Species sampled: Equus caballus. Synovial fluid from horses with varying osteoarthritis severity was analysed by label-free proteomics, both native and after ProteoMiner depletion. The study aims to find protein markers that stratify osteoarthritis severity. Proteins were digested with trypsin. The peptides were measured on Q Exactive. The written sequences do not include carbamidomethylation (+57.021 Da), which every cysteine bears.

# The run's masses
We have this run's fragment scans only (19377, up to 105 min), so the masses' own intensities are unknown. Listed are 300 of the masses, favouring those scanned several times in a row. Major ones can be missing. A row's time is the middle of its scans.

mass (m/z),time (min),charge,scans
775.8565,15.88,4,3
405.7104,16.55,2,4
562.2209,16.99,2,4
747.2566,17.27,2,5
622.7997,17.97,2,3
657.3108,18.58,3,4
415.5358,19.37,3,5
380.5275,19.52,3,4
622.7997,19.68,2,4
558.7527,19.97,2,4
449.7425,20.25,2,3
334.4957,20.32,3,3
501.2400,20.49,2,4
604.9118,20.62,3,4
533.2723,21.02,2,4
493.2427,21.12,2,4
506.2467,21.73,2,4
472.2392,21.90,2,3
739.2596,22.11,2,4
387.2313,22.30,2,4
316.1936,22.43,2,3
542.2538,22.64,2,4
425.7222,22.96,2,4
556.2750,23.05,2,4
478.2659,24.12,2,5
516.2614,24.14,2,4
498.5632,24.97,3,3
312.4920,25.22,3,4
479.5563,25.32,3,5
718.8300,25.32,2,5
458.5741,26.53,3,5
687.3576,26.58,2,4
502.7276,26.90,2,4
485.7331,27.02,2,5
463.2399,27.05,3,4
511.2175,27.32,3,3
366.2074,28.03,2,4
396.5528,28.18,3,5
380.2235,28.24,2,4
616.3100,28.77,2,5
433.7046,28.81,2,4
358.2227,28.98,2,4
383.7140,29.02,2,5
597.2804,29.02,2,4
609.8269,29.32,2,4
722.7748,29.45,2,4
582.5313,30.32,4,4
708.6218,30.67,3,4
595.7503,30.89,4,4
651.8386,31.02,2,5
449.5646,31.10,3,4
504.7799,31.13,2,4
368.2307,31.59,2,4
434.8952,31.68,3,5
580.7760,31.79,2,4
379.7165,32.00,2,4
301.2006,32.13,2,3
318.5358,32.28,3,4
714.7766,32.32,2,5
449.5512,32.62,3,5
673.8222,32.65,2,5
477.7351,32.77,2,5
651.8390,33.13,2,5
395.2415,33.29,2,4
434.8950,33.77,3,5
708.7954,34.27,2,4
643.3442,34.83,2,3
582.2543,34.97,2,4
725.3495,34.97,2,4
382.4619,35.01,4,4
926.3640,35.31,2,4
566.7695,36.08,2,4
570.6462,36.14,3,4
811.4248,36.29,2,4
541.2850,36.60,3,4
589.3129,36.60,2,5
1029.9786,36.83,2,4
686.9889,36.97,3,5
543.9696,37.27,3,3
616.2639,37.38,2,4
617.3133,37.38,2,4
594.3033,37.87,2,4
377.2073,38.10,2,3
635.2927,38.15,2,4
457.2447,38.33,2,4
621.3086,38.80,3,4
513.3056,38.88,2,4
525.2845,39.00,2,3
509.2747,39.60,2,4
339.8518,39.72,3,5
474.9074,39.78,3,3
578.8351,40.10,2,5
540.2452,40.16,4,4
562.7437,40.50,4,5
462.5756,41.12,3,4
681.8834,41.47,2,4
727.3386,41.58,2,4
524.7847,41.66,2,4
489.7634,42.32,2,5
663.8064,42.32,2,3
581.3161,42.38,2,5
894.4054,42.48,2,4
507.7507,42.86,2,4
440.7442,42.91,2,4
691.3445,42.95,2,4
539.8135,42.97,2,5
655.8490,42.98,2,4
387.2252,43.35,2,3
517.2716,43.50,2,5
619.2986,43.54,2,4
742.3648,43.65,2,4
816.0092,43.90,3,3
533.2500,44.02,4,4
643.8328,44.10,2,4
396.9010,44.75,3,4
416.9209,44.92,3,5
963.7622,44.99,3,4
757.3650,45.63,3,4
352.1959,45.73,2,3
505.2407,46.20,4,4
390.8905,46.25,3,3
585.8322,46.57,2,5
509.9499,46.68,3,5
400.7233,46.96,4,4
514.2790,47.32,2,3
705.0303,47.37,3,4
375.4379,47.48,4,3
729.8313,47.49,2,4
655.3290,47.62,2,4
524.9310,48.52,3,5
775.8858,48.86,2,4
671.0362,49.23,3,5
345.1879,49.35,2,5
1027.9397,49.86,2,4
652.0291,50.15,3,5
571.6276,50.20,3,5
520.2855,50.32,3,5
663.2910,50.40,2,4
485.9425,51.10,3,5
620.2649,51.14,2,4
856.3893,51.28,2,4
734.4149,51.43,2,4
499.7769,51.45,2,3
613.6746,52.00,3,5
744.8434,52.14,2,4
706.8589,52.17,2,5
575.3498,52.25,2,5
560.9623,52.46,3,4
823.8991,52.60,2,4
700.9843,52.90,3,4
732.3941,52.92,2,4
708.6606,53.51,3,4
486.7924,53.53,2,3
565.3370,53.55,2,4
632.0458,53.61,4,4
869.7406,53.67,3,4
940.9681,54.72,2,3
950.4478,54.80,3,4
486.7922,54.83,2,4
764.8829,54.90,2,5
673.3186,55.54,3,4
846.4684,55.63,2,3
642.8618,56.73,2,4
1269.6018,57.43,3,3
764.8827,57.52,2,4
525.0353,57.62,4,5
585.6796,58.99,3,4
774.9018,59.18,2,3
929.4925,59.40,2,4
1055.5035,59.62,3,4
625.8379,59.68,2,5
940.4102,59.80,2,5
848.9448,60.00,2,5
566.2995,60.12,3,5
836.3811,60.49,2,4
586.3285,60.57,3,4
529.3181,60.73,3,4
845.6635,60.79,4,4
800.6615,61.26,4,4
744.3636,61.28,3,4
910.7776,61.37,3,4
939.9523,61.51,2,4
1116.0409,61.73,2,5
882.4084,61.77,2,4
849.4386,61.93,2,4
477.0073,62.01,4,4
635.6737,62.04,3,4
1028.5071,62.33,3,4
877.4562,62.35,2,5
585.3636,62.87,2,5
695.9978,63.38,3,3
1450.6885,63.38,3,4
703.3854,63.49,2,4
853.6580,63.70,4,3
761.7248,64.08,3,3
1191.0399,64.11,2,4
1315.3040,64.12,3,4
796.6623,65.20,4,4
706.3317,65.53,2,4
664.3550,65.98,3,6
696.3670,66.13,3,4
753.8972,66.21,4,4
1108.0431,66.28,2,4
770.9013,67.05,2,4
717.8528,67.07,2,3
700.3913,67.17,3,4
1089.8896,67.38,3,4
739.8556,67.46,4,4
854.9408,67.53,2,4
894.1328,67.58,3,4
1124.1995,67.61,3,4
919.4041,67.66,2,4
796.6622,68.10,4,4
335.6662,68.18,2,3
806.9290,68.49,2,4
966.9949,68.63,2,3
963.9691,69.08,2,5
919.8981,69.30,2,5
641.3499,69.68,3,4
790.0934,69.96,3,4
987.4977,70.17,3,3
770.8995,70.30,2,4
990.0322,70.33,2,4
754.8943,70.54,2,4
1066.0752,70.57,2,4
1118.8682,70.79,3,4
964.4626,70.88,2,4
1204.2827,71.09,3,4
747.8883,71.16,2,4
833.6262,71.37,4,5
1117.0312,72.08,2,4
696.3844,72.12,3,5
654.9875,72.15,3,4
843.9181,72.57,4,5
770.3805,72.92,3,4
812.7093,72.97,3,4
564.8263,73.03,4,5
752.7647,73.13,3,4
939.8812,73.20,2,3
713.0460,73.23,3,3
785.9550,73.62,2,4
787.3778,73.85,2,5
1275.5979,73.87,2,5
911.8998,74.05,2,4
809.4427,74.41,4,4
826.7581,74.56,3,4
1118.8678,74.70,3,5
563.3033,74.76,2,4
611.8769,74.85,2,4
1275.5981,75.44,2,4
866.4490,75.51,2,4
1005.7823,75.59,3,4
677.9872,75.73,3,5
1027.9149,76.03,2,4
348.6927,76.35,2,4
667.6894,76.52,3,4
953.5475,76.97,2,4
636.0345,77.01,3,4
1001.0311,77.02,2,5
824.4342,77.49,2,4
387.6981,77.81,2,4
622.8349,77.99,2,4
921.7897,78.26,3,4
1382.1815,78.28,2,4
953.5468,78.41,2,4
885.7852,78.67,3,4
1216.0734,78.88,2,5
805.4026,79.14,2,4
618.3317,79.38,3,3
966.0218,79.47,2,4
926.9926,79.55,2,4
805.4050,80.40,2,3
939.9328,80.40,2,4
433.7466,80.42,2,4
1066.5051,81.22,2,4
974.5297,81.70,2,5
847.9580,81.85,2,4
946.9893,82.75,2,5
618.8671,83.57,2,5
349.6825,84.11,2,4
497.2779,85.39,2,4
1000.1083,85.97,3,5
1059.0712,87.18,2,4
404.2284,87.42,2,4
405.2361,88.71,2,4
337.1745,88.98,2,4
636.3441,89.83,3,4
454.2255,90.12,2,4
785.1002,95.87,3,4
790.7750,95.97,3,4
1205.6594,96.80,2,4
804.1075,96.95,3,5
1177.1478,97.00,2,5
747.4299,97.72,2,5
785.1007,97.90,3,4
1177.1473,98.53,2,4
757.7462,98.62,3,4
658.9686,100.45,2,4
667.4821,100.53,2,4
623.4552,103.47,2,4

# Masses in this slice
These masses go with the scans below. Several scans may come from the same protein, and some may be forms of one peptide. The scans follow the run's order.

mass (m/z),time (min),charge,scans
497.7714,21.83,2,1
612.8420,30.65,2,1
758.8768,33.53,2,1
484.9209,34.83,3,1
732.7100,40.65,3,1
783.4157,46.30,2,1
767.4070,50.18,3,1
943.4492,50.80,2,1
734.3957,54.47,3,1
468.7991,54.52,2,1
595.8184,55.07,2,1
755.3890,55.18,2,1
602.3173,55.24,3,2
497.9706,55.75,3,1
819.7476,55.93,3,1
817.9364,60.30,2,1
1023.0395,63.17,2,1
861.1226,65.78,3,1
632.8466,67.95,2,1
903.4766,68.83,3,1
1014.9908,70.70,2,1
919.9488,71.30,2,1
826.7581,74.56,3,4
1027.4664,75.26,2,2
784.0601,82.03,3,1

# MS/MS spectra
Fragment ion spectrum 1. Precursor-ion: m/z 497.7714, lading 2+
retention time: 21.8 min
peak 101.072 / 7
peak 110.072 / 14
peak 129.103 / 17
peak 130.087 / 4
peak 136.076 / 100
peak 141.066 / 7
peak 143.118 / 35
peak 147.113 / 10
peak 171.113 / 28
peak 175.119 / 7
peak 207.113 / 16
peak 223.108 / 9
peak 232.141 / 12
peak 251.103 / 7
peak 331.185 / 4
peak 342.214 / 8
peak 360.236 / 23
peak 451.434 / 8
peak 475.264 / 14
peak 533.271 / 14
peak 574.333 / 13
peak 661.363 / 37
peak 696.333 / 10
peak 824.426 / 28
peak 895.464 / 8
Call: VAYSVDGRK, confident
Protein: Milk fat globule EGF and factor V/VIII domain containing (MFGE8, F7B0S3)
Marked peaks:
y1-H2O	129.103
y1-NH3	130.087
immonium Y	136.076
a2	143.118
y1	147.113
b2	171.113
YS-CO internal	223.108
YS internal	251.103
y6^2	331.185
y3	360.236
y4	475.264
y5	574.333
y6	661.363
y7	824.426
y8	895.464

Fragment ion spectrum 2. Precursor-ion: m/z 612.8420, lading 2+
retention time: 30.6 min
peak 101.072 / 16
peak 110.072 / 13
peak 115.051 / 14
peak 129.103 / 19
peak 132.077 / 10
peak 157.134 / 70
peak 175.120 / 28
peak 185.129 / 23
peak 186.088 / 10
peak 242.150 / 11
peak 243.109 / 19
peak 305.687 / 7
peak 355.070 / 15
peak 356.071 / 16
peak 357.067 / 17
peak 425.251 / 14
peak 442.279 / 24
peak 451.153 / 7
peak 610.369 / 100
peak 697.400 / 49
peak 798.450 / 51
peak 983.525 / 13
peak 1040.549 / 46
Call: ALGGQTSPAPAVR, confident
Protein: Hexokinase-3 (HK3, F6Z3G9)
Marked peaks:
immonium Q	101.072
GG internal	115.051
a2	157.134
y1	175.120
b2	185.129
GQ internal	186.088
b3	242.150
GGQ internal	243.109
y6^2	305.687
y4-NH3	425.251
y4	442.279
y6	610.369
y7	697.400
y8	798.450
y10	983.525
y11	1040.549

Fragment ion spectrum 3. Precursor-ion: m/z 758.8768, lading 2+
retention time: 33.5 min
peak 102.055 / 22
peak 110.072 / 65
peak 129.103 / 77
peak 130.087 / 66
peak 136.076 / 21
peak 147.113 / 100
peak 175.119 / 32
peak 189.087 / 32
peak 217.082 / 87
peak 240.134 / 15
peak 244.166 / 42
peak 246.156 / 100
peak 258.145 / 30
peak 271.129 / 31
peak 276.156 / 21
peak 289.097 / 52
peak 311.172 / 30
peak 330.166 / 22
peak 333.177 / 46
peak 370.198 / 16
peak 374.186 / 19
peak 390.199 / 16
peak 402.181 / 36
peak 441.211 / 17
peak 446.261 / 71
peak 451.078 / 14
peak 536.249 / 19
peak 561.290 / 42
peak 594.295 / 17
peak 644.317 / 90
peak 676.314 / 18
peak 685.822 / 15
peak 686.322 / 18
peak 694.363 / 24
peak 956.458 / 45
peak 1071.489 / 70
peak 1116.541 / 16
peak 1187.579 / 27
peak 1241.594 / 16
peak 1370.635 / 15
Call: SEIAHRFN(deam)DLGEK, confident
Protein: Albumin (ALB, P35747)
Marked peaks:
immonium E	102.055
immonium H	110.072
y1-H2O	129.103
y1-NH3	130.087
y1	147.113
a2	189.087
b2	217.082
y2-H2O	258.145
y2	276.156
b3	330.166
y3	333.177
y4	446.261
b9^2	536.249
y5	561.290
y10^2	594.295
y6	676.314
b12^2	685.822
b12^2 M+1	686.322
b6	694.363
b8	956.458
b9	1071.489
y9	1116.541
y10	1187.579
b11	1241.594
b12	1370.635

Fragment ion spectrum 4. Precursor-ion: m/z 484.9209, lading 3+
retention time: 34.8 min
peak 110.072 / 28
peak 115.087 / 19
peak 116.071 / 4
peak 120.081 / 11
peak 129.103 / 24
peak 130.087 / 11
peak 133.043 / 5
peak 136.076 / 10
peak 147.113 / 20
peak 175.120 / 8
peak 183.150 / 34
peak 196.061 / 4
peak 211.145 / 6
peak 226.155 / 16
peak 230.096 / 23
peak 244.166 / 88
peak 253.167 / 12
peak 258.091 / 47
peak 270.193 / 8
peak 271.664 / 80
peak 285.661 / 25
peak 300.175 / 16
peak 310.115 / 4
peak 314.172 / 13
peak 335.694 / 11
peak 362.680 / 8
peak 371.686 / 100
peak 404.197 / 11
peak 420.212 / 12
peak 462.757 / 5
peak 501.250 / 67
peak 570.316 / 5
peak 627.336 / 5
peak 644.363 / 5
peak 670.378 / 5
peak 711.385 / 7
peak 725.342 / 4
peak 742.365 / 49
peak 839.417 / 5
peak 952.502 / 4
Call: LRYHGDPIPCPK, confident
Protein: Complement C1s subcomponent (C1S, A0A9L0SXE9)
Marked peaks:
immonium H	110.072
y1-H2O	129.103
y1-NH3	130.087
immonium C(cam)	133.043
immonium Y	136.076
y1	147.113
PI-CO internal	183.150
PI internal	211.145
y2-H2O	226.155
PC-CO internal	230.096
y2	244.166
b2-NH3	253.167
PC internal	258.091
b2	270.193
b4^2	285.661
HGD internal	310.115
b5^2	314.172
b6-H2O^2	362.680
b6^2	371.686
y3	404.197
b7^2	420.212
y4	501.250
b4	570.316
b5	627.336
y6	711.385
b6-NH3	725.342
b6	742.365
b7	839.417
b8	952.502

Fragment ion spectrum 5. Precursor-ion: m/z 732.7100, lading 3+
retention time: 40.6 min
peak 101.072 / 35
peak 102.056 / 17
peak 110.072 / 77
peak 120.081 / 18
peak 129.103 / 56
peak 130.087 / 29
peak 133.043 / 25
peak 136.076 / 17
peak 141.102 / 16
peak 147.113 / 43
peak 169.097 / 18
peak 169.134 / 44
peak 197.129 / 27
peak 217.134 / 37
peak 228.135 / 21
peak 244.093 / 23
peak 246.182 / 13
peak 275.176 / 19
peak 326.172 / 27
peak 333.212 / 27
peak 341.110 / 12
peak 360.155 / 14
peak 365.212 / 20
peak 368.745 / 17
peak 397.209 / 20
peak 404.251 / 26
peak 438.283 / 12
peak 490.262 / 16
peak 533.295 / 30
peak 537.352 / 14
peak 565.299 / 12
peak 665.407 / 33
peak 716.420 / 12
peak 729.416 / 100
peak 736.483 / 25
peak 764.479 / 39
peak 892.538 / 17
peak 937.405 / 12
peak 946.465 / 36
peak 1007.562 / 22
Call: APLRVQVQDNEGCPVEASVK, confident
Protein: Filamin A (FLNA, F7BH02)
Marked peaks:
immonium Q	101.072
immonium E	102.056
y1-H2O	129.103
y1-NH3	130.087
immonium C(cam)	133.043
a2	141.102
y1	147.113
b2	169.097
PV-CO internal	169.134
PV internal	197.129
VQ internal	228.135
QD internal	244.093
y2	246.182
PVE internal	326.172
y3	333.212
y7^2	365.212
PVEA internal	397.209
y4	404.251
b4	438.283
y5	533.295
b5	537.352
b6	665.407
y7	729.416
a7	736.483
b7	764.479
b8	892.538
y9	946.465
b9	1007.562

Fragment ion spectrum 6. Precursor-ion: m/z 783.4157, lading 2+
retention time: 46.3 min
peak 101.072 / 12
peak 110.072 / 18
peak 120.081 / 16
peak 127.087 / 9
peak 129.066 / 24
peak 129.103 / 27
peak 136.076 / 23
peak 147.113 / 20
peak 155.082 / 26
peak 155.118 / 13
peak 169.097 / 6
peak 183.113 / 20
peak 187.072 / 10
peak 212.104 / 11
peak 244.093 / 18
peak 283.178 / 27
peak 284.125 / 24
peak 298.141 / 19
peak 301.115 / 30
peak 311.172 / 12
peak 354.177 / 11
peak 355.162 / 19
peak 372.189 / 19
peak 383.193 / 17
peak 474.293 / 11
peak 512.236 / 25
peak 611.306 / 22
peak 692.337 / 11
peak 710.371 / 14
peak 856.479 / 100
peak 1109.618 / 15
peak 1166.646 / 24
Call: GADGVGPGVPGEVEVVK, confident
Protein: Mitogen-activated protein kinase (MAPK3, F7C0M6)
Marked peaks:
a2	101.072
GP-CO internal	127.087
b2	129.066
y1-H2O	129.103
y1	147.113
GP internal	155.082
AD internal	187.072
GPG internal	212.104
b3	244.093
PGE internal	284.125
b4	301.115
GVGP internal	311.172
VPGE internal	383.193
y4	474.293
PGEVE internal	512.236
PGEVEV internal	611.306
b9-H2O	692.337
y8	856.479
y11	1109.618
y12	1166.646

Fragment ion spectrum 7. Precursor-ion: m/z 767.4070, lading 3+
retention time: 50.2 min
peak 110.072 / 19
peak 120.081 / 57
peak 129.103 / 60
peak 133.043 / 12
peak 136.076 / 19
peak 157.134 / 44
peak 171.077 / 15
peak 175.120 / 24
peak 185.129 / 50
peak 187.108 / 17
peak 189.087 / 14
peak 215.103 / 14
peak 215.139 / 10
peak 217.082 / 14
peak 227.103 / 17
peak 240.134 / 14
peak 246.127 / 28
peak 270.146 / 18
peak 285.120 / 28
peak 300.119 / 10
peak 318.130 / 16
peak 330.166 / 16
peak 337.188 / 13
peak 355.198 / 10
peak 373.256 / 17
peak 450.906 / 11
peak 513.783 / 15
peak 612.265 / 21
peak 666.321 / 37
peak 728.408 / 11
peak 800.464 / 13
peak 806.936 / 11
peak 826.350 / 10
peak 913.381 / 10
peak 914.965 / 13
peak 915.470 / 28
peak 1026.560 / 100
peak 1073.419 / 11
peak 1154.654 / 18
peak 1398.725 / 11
Call: LATSVSETLDEKPEVNVDVVR, fairly confident
Protein: Ubiquitin-like modifier-activating enzyme 6 (UBA6, F6SA09)
Marked peaks:
a2	157.134
y1	175.120
b2	185.129
SET-H2O internal	300.119
SET internal	318.130
TLD internal	330.166
b4-H2O	355.198
y3	373.256
y9^2	513.783
y7	800.464
y14^2	806.936
y16^2	914.965
y9	1026.560
y10	1154.654
y12	1398.725

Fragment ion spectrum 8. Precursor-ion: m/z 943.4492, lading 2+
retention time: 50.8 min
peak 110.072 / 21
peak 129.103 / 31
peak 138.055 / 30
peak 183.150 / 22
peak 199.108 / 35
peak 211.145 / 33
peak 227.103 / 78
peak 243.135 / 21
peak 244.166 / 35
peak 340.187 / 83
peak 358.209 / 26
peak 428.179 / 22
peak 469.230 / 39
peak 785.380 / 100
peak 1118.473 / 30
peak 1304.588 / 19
Call: LPELESVSMDPSNENPK, fairly confident
Protein: Antiviral innate immune response receptor RIG-I (RIGI, A0A9L0TQS8)
Marked peaks:
y1-H2O	129.103
a2	183.150
PE-CO internal	199.108
b2	211.145
PE internal	227.103
EL internal	243.135
y2	244.166
b3	340.187
y3	358.209
PSNE internal	428.179
PELE internal	469.230
y7	785.380
y10	1118.473
y12	1304.588

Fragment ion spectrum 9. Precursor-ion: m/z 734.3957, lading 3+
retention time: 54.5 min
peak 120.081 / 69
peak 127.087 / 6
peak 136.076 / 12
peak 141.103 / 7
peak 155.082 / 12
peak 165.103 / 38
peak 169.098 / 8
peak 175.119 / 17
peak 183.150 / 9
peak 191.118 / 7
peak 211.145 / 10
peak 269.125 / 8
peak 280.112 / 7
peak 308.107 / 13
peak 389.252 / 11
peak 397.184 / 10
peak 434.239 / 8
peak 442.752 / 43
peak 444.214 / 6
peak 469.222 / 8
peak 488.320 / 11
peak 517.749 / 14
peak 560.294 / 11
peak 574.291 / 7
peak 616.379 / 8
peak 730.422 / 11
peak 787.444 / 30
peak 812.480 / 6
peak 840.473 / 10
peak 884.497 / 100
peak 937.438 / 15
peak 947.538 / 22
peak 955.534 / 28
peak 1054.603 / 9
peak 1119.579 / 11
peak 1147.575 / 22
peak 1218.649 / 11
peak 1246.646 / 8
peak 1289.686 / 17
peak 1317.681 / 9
Call: FCGTFRPAPLVAPGNQVTLR, confident
Protein: Procollagen C-endopeptidase enhancer (PCOLCE, F6WZ69)
Marked peaks:
immonium F	120.081
PG-CO internal	127.087
PA-CO internal	141.103
PG internal	155.082
PA internal	169.098
y1	175.119
PL-CO internal	183.150
PL internal	211.145
PGN internal	269.125
a2	280.112
b2	308.107
y3	389.252
PGNQ internal	397.184
y8-NH3^2	434.239
y8^2	442.752
b8^2	469.222
y4	488.320
b9^2	517.749
b10^2	574.291
y5	616.379
y6	730.422
y7	787.444
y8	884.497
b8	937.438
y18^2	947.538
y9	955.534
y10	1054.603
a10	1119.579
b10	1147.575
a11	1218.649
b11	1246.646
a12	1289.686
b12	1317.681

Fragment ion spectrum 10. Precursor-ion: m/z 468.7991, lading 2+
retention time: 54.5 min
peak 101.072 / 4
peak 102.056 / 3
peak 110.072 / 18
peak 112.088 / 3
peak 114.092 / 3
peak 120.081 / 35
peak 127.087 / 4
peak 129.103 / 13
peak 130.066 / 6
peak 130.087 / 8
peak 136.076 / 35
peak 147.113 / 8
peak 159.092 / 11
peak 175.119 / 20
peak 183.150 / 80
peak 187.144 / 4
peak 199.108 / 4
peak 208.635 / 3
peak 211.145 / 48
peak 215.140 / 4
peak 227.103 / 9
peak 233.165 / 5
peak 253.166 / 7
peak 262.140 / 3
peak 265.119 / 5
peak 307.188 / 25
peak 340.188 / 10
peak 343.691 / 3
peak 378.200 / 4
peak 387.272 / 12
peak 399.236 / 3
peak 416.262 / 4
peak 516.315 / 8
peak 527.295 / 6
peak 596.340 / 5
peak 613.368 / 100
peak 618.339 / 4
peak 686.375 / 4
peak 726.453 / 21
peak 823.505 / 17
Call: LPLPELVR, confident
Protein: Ubiquitin carboxyl-terminal hydrolase (USP5, A0A9L0TP77)
Marked peaks:
immonium E	102.056
immonium R-NH3	112.088
y1	175.119
a2	183.150
PE-CO internal	199.108
b2	211.145
PE internal	227.103
y5^2	307.188
LPE internal	340.188
y3	387.272
y4	516.315
y5-NH3	596.340
y5	613.368
y6	726.453
y7	823.505

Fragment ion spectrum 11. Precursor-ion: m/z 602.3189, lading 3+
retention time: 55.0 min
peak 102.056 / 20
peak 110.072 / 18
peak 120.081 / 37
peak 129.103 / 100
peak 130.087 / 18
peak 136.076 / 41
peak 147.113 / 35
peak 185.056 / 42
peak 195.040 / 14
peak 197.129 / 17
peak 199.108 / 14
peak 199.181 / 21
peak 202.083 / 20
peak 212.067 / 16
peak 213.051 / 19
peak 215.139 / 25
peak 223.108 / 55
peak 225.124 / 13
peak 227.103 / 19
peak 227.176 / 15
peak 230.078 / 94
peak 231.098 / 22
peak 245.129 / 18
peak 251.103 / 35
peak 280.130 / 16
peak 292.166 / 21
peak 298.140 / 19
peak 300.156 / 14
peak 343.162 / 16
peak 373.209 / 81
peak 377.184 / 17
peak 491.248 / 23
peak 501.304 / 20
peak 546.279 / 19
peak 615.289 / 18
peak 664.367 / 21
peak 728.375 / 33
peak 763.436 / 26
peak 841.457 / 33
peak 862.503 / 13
Call: DNLQELTEVVYKPEK, confident
Protein: Antiviral innate immune response receptor RIG-I (RIGI, A0A9L0TQS8)
Marked peaks:
immonium E	102.056
y1-H2O	129.103
y1-NH3	130.087
immonium Y	136.076
y1	147.113
a2	202.083
b2-H2O	212.067
b2-NH3	213.051
b2	230.078
b3	343.162
y3	373.209
EVVY internal	491.248
y4	501.304
y5	664.367
y6	763.436
y7	862.503

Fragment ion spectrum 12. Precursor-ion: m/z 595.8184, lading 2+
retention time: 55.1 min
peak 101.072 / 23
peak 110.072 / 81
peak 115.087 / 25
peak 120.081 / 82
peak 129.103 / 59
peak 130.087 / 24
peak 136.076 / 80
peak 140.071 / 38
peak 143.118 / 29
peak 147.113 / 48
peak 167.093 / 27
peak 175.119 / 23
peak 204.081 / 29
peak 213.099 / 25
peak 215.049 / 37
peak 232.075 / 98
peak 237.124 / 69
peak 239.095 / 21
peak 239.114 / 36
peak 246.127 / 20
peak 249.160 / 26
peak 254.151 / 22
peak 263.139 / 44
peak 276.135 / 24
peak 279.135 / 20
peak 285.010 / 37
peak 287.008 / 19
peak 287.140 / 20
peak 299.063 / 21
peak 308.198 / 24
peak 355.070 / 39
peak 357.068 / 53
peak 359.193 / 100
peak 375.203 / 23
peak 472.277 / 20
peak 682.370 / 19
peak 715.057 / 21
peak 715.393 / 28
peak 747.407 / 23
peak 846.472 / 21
Call: ACIVFQLPDK, confident
Protein: Antiviral innate immune response receptor RIG-I (RIGI, A0A9L0TQS8)
Marked peaks:
immonium Q	101.072
immonium F	120.081
y1-H2O	129.103
y1-NH3	130.087
y1	147.113
a2	204.081
b2	232.075
y3	359.193
VFQ internal	375.203
y4	472.277
y6	747.407
y7	846.472

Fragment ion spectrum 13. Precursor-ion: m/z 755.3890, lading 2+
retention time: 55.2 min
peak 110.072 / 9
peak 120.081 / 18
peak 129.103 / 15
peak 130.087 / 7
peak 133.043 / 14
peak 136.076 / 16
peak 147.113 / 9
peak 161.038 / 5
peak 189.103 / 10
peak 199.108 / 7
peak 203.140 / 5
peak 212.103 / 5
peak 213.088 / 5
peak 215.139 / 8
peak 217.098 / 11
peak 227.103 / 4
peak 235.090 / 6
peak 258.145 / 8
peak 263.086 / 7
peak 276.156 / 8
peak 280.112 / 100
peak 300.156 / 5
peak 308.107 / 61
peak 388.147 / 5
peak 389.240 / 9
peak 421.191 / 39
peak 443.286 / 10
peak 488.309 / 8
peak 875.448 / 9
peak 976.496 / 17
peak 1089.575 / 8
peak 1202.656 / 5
Call: CFLLTSNADVIEK, confident
Protein: Antiviral innate immune response receptor RIG-I (RIGI, A0A9L0TQS8)
Marked peaks:
immonium F	120.081
y1-H2O	129.103
y1-NH3	130.087
a1	133.043
y1	147.113
LT internal	215.139
y2-H2O	258.145
y2	276.156
a2	280.112
b2	308.107
SNAD internal	388.147
y3	389.240
b3	421.191
y4	488.309
y8	875.448
y9	976.496
y10	1089.575
y11	1202.656

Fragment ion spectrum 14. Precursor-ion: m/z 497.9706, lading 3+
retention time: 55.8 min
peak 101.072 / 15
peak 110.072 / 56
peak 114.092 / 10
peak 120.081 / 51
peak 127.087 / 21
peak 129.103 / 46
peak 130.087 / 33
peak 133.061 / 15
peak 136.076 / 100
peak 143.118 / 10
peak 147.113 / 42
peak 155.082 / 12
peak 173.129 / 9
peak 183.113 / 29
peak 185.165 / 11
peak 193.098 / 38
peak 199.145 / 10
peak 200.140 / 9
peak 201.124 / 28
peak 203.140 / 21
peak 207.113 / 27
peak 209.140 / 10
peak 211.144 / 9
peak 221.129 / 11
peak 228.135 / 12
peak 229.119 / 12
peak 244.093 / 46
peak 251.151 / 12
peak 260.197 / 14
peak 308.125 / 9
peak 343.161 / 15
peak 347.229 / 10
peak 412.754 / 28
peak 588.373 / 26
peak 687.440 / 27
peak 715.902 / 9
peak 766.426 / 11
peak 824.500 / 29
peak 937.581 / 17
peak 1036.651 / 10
Call: LDQVVIHVGALSLK, confident
Protein: N-acetylneuraminate lyase (NPL, A0A3Q2HF67)
Marked peaks:
immonium Q	101.072
immonium H	110.072
y1-H2O	129.103
y1-NH3	130.087
y1	147.113
a2	201.124
VGA internal	228.135
b2	229.119
y2	260.197
DQV internal	343.161
y3	347.229
y8^2	412.754
y6	588.373
y7	687.440
y8	824.500
y9	937.581
y10	1036.651

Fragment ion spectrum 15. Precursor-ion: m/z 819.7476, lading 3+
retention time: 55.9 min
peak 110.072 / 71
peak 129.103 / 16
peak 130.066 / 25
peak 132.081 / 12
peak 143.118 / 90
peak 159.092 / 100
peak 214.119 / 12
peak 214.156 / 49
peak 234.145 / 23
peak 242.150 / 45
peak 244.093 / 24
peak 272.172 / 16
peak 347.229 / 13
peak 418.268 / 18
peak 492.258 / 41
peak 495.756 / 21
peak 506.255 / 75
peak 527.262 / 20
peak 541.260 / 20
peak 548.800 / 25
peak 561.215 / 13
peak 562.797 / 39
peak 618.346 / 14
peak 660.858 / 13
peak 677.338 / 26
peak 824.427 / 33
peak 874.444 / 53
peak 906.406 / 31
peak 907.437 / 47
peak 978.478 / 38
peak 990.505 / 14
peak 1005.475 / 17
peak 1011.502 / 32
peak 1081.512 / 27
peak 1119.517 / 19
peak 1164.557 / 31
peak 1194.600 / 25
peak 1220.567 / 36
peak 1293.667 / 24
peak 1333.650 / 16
Call: DQVIRFDHLITNVNDNYQPR, confident
Protein: Adiponectin A (C1QB, F7BUV8)
Marked peaks:
immonium H	110.072
b2	244.093
y2	272.172
b8^2	506.255
b9^2	562.797
b11-H2O^2	660.858
y5	677.338
b7	874.444
y7	906.406
y8	1005.475
b8	1011.502
y9	1119.517
y10	1220.567
y11	1333.650

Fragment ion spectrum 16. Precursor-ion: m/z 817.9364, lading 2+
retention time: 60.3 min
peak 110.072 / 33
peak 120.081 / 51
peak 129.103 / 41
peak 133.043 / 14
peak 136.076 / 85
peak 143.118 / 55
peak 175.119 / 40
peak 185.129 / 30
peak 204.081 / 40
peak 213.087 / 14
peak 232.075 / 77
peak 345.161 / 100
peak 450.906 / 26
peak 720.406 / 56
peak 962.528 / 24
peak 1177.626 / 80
Call: CALLSQEIPAITYR, fairly confident
Protein: Sushi, von Willebrand factor type A, EGF and pentraxin domain-containing protein 1 (SVEP1, F6Z058)
Marked peaks:
a1	133.043
immonium Y	136.076
y1	175.119
AL internal	185.129
a2	204.081
b2	232.075
b3	345.161
y6	720.406
y8	962.528
y10	1177.626

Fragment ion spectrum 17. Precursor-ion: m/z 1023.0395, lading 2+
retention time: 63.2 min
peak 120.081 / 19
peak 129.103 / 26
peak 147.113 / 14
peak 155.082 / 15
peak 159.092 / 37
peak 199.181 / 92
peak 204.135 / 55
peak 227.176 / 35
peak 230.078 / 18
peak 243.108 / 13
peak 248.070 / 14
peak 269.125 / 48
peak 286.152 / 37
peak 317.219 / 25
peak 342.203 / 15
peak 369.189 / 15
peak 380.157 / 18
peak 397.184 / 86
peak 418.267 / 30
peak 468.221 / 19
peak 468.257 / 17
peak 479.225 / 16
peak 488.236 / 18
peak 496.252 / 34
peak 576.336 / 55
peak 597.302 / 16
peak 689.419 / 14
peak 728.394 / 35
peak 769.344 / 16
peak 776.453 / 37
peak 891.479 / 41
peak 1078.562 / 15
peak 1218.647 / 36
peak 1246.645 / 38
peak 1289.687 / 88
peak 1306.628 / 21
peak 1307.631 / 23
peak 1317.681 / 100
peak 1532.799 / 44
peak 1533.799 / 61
Compared with scan 9, this peptide measures about 156.10 Da lighter. The peaks in common include that scan's b11 and b12. Shifted by that mass: scan 9's y8 to 728.394 (y7 here).
Call: FCGTFRPAPLVAPGNQVTL, tentative
Protein: Procollagen C-endopeptidase enhancer (PCOLCE, F6WZ69), if the peptide is right
Marked peaks:
immonium F	120.081
y7	728.394
b6	769.344
a11	1218.647
b11	1246.645
a12	1289.687
b12	1317.681

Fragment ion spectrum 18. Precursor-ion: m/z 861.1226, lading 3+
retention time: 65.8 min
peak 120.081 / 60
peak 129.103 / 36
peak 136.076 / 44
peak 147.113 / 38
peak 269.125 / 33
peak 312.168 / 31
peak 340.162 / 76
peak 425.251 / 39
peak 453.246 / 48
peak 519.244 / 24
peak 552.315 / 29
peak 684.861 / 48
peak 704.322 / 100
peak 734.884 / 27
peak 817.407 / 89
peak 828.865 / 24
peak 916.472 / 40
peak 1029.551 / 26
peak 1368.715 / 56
Call: LSDGGVGLSVGSAIPGGGALVLGQEQDK, fairly confident
Protein: Sushi, von Willebrand factor type A, EGF and pentraxin domain-containing protein 1 (SVEP1, F6Z058)
Marked peaks:
y1-H2O	129.103
y1	147.113
PGGG internal	269.125
PGGGA internal	340.162
PGGGAL internal	453.246
y4	519.244
y14^2	684.861
y6	704.322
y7	817.407
y8	916.472
y9	1029.551
y14	1368.715

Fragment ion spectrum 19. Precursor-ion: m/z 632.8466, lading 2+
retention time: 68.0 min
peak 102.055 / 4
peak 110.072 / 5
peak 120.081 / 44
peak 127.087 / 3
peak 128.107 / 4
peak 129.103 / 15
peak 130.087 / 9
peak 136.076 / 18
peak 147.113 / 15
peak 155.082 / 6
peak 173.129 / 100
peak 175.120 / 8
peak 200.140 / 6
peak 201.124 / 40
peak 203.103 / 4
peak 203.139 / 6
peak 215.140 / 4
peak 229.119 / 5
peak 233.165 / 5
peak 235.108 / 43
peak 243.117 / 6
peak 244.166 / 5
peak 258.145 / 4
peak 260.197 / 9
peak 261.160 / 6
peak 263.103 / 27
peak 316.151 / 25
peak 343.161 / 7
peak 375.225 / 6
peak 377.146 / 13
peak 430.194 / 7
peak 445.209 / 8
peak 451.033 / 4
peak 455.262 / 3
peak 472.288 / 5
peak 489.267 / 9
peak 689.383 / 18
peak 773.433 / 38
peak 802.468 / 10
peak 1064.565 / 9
Call: SLDFLSLNDLK, confident
Protein: a variant or close relative of N-acetylneuraminate lyase (NPL, A0A3Q2HF67)
Marked peaks:
immonium F	120.081
y1-H2O	129.103
y1-NH3	130.087
y1	147.113
a2	173.129
b2	201.124
LD internal	229.119
FL-CO internal	233.165
DF-CO internal	235.108
y2	260.197
FL internal	261.160
DF internal	263.103
b3	316.151
LND internal	343.161
y3	375.225
SLND internal	430.194
b4-H2O	445.209
y4	489.267
y6	689.383
y7	802.468
y9	1064.565

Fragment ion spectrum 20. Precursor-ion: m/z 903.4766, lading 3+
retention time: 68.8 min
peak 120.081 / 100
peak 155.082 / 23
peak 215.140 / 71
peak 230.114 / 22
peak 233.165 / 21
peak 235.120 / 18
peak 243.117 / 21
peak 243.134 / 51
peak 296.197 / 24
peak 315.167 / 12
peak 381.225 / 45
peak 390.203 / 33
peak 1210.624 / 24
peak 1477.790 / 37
Call: EIFISNITQANPGIVTCLENLPHK, tentative
Protein: Ubiquitin-like modifier-activating enzyme 6 (UBA6, F6SA09), if the peptide is right
Marked peaks:
immonium F	120.081
PG internal	155.082
a2	215.140
TQ internal	230.114
PH internal	235.120
b2	243.134
ISN internal	315.167
y3	381.225
b3	390.203
y10	1210.624
y13	1477.790

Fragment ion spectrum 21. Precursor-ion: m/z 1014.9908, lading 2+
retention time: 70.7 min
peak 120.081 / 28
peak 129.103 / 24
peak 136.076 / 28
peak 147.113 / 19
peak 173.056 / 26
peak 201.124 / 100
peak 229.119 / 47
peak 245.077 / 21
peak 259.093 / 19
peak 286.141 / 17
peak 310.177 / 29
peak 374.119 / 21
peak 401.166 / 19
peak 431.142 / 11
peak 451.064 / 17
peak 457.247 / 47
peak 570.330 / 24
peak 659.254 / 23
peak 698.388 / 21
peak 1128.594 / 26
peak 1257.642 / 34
Call: DLGDEEIETSEIQIFYK, confident
Protein: Antiviral innate immune response receptor RIG-I (RIGI, A0A9L0TQS8)
Marked peaks:
immonium F	120.081
y1-H2O	129.103
immonium Y	136.076
y1	147.113
GD internal	173.056
a2	201.124
b2	229.119
DE internal	245.077
EE internal	259.093
b3	286.141
y2	310.177
DEE internal	374.119
b4	401.166
GDEE internal	431.142
y3	457.247
y4	570.330
b6	659.254
y5	698.388
y9	1128.594
y10	1257.642

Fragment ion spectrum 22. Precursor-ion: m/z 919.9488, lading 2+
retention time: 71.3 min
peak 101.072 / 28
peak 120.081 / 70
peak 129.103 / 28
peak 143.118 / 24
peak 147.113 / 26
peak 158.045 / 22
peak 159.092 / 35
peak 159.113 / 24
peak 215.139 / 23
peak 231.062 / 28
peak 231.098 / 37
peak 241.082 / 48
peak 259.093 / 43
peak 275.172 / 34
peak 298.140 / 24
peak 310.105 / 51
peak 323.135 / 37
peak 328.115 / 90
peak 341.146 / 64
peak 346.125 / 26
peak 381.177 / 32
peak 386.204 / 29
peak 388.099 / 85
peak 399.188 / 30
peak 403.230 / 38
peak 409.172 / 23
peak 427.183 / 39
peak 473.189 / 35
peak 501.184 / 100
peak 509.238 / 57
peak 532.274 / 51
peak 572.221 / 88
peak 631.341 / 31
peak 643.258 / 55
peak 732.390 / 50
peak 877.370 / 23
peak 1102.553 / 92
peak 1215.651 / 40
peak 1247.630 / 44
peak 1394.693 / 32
Call: EESVFSELWTVEQGAK, confident
Protein: Antiviral innate immune response receptor RIG-I (RIGI, A0A9L0TQS8)
Marked peaks:
immonium Q	101.072
immonium F	120.081
y1-H2O	129.103
y1	147.113
immonium W	159.092
a2	231.098
b2-H2O	241.082
b2	259.093
y3	275.172
b3-H2O	328.115
b3	346.125
y4-NH3	386.204
y4	403.230
b4-H2O	427.183
y5	532.274
y6	631.341
y7	732.390
y11	1247.630
y12	1394.693

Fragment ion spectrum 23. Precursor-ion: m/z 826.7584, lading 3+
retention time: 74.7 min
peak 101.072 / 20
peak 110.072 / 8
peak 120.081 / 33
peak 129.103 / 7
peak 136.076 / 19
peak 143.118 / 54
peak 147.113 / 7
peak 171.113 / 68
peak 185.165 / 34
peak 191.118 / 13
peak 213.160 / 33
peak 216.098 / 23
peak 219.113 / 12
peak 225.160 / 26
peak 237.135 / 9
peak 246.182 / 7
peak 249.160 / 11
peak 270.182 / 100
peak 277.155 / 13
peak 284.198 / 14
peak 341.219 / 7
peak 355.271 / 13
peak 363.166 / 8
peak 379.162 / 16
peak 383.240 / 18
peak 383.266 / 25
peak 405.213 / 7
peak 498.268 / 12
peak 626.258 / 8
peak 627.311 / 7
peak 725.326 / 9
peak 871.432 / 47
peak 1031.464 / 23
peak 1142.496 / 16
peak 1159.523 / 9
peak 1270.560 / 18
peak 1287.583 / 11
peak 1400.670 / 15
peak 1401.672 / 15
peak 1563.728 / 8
Call: GLVLVAFSQYLQQCPFEDHVK, confident
Protein: Albumin (ALB, P35747)
Marked peaks:
immonium Q	101.072
immonium H	110.072
immonium F	120.081
y1-H2O	129.103
immonium Y	136.076
a2	143.118
y1	147.113
b2	171.113
LV-CO internal	185.165
AF-CO internal	191.118
LV internal	213.160
SQ internal	216.098
AF internal	219.113
HV internal	237.135
y2	246.182
YL-CO internal	249.160
b3	270.182
YL internal	277.155
LVA internal	284.198
a4	355.271
FSQ internal	363.166
SQY internal	379.162
y3	383.240
b4	383.266
QYL internal	405.213
y4	498.268
PFEDH internal	626.258
y5	627.311
PFEDHV internal	725.326
y7	871.432
y8	1031.464
y9-NH3	1142.496
y9	1159.523
y10-NH3	1270.560
y10	1287.583
y11	1400.670
y11 M+1	1401.672
y12	1563.728

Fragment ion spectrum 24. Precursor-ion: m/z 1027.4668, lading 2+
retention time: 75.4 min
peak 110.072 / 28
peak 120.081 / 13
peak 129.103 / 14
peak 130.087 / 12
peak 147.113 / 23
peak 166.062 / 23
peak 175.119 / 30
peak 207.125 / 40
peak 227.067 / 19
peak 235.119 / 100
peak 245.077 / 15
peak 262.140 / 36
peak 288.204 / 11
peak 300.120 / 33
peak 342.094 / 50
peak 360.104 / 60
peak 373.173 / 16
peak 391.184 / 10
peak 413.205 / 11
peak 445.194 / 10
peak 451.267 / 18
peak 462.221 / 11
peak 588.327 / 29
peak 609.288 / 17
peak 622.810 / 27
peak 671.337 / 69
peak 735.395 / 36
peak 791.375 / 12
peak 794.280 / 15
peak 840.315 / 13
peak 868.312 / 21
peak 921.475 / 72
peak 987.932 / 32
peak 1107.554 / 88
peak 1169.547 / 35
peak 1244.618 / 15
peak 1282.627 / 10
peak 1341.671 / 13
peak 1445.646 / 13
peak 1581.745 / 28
Call: EDDLPSDLPALAADFAEDK + a sodium ion in place of a proton (+21.982 Da) (site open), fairly confident
Protein: Albumin (ALB, P35747)
Marked peaks:
immonium F	120.081
y1-H2O	129.103
y1-NH3	130.087
y1	147.113
b2-H2O	227.067
b2	245.077
y2	262.140
b3-H2O	342.094
b3	360.104
y3-H2O	373.173
y3	391.184
DLPS internal	413.205
y4-NH3	445.194
y4	462.221
y5	609.288
y15^2	791.375
b7	794.280
b14	1445.646
y15	1581.745

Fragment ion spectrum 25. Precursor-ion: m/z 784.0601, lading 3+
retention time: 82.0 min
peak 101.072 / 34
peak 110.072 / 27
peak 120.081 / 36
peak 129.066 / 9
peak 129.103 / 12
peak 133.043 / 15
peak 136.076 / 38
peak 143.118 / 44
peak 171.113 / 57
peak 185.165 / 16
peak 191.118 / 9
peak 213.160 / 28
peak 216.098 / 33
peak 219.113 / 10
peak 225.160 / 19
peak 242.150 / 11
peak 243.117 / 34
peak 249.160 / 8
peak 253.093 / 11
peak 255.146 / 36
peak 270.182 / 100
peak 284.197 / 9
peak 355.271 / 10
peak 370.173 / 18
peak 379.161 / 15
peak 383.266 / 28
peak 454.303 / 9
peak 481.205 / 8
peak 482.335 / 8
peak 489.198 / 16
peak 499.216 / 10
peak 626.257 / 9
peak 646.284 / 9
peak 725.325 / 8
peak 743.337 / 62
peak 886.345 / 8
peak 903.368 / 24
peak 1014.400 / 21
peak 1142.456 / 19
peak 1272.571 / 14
Against scan 23, this peptide measures about 128.09 Da lighter. The peaks in common include that scan's b2, b3 and b4. Moved by the same mass: that scan's y3 to 255.146 (y2 here), y4 to 370.173 (y3 here), y5 to 499.216 (y4 here), y7 to 743.337 (y6 here), y8 to 903.368 (y7 here).
Call: GLVLVAFSQYLQQCPFEDHV, confident
Protein: Albumin (ALB, P35747)
Marked peaks:
immonium Q	101.072
immonium H	110.072
immonium F	120.081
immonium C(cam)	133.043
immonium Y	136.076
a2	143.118
b2	171.113
LV-CO internal	185.165
AF-CO internal	191.118
LV internal	213.160
SQ internal	216.098
AF internal	219.113
LQ internal	242.150
DH internal	253.093
y2	255.146
b3	270.182
LVA internal	284.197
a4	355.271
y3	370.173
SQY internal	379.161
b4	383.266
y4-H2O	481.205
b5	482.335
PFED internal	489.198
y4	499.216
PFEDH internal	626.257
y5	646.284
y6-H2O	725.325
y6	743.337
y7	903.368
y8-NH3	1014.400
y9-NH3	1142.456
y10	1272.571

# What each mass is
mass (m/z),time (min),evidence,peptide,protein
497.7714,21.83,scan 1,VAYSVDGRK,MFGE8
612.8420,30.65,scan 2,ALGGQTSPAPAVR,HK3
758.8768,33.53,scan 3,SEIAHRFN(deam)DLGEK,ALB
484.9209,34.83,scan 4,LRYHGDPIPCPK,C1S
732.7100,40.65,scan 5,APLRVQVQDNEGCPVEASVK,FLNA
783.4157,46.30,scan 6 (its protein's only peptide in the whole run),GADGVGPGVPGEVEVVK,MAPK3 (rests on one peptide)
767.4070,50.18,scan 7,LATSVSETLDEKPEVNVDVVR,UBA6
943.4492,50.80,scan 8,LPELESVSMDPSNENPK,RIGI
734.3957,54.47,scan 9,FCGTFRPAPLVAPGNQVTLR,PCOLCE
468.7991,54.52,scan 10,LPLPELVR,USP5
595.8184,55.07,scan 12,ACIVFQLPDK,RIGI
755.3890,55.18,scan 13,CFLLTSNADVIEK,RIGI
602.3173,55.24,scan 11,DNLQELTEVVYKPEK,RIGI
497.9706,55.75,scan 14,LDQVVIHVGALSLK,NPL
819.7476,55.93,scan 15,DQVIRFDHLITNVNDNYQPR,C1QB
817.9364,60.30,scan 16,CALLSQEIPAITYR,SVEP1
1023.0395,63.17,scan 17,FCGTFRPAPLVAPGNQVTL (uncertain),"PCOLCE, if the peptide is right"
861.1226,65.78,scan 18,LSDGGVGLSVGSAIPGGGALVLGQEQDK,SVEP1
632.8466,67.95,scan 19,SLDFLSLNDLK,a variant or close relative of NPL
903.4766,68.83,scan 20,EIFISNITQANPGIVTCLENLPHK (uncertain),"UBA6, if the peptide is right"
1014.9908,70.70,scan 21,DLGDEEIETSEIQIFYK,RIGI
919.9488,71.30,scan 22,EESVFSELWTVEQGAK,RIGI
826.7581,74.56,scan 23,GLVLVAFSQYLQQCPFEDHVK,ALB
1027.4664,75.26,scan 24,EDDLPSDLPALAADFAEDK with a sodium ion in place of a proton (+21.982 Da) (unlocalised),ALB
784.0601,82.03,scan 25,GLVLVAFSQYLQQCPFEDHV,ALB

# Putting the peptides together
- Scans 3, 23, 24 and 25: 4 peptides of Albumin (ALB, P35747). These scans cover residues 29-41, 45-65 and 318-336 of its 607 residues.
- Scans 8, 11, 12, 13, 21 and 22: 6 peptides of Antiviral innate immune response receptor RIG-I (RIGI, A0A9L0TQS8). These scans cover residues 274-289, 295-311, 535-549, 615-624, 690-706 and 834-846 of its 1021 residues.
- Scans 14 and 19: 2 peptides of N-acetylneuraminate lyase (NPL, A0A3Q2HF67) or of its close relatives.
- Scans 16 and 18: 2 peptides of Sushi, von Willebrand factor type A, EGF and pentraxin domain-containing protein 1 (SVEP1, F6Z058). These scans cover residues 150-163 and 1531-1558 of its 3602 residues.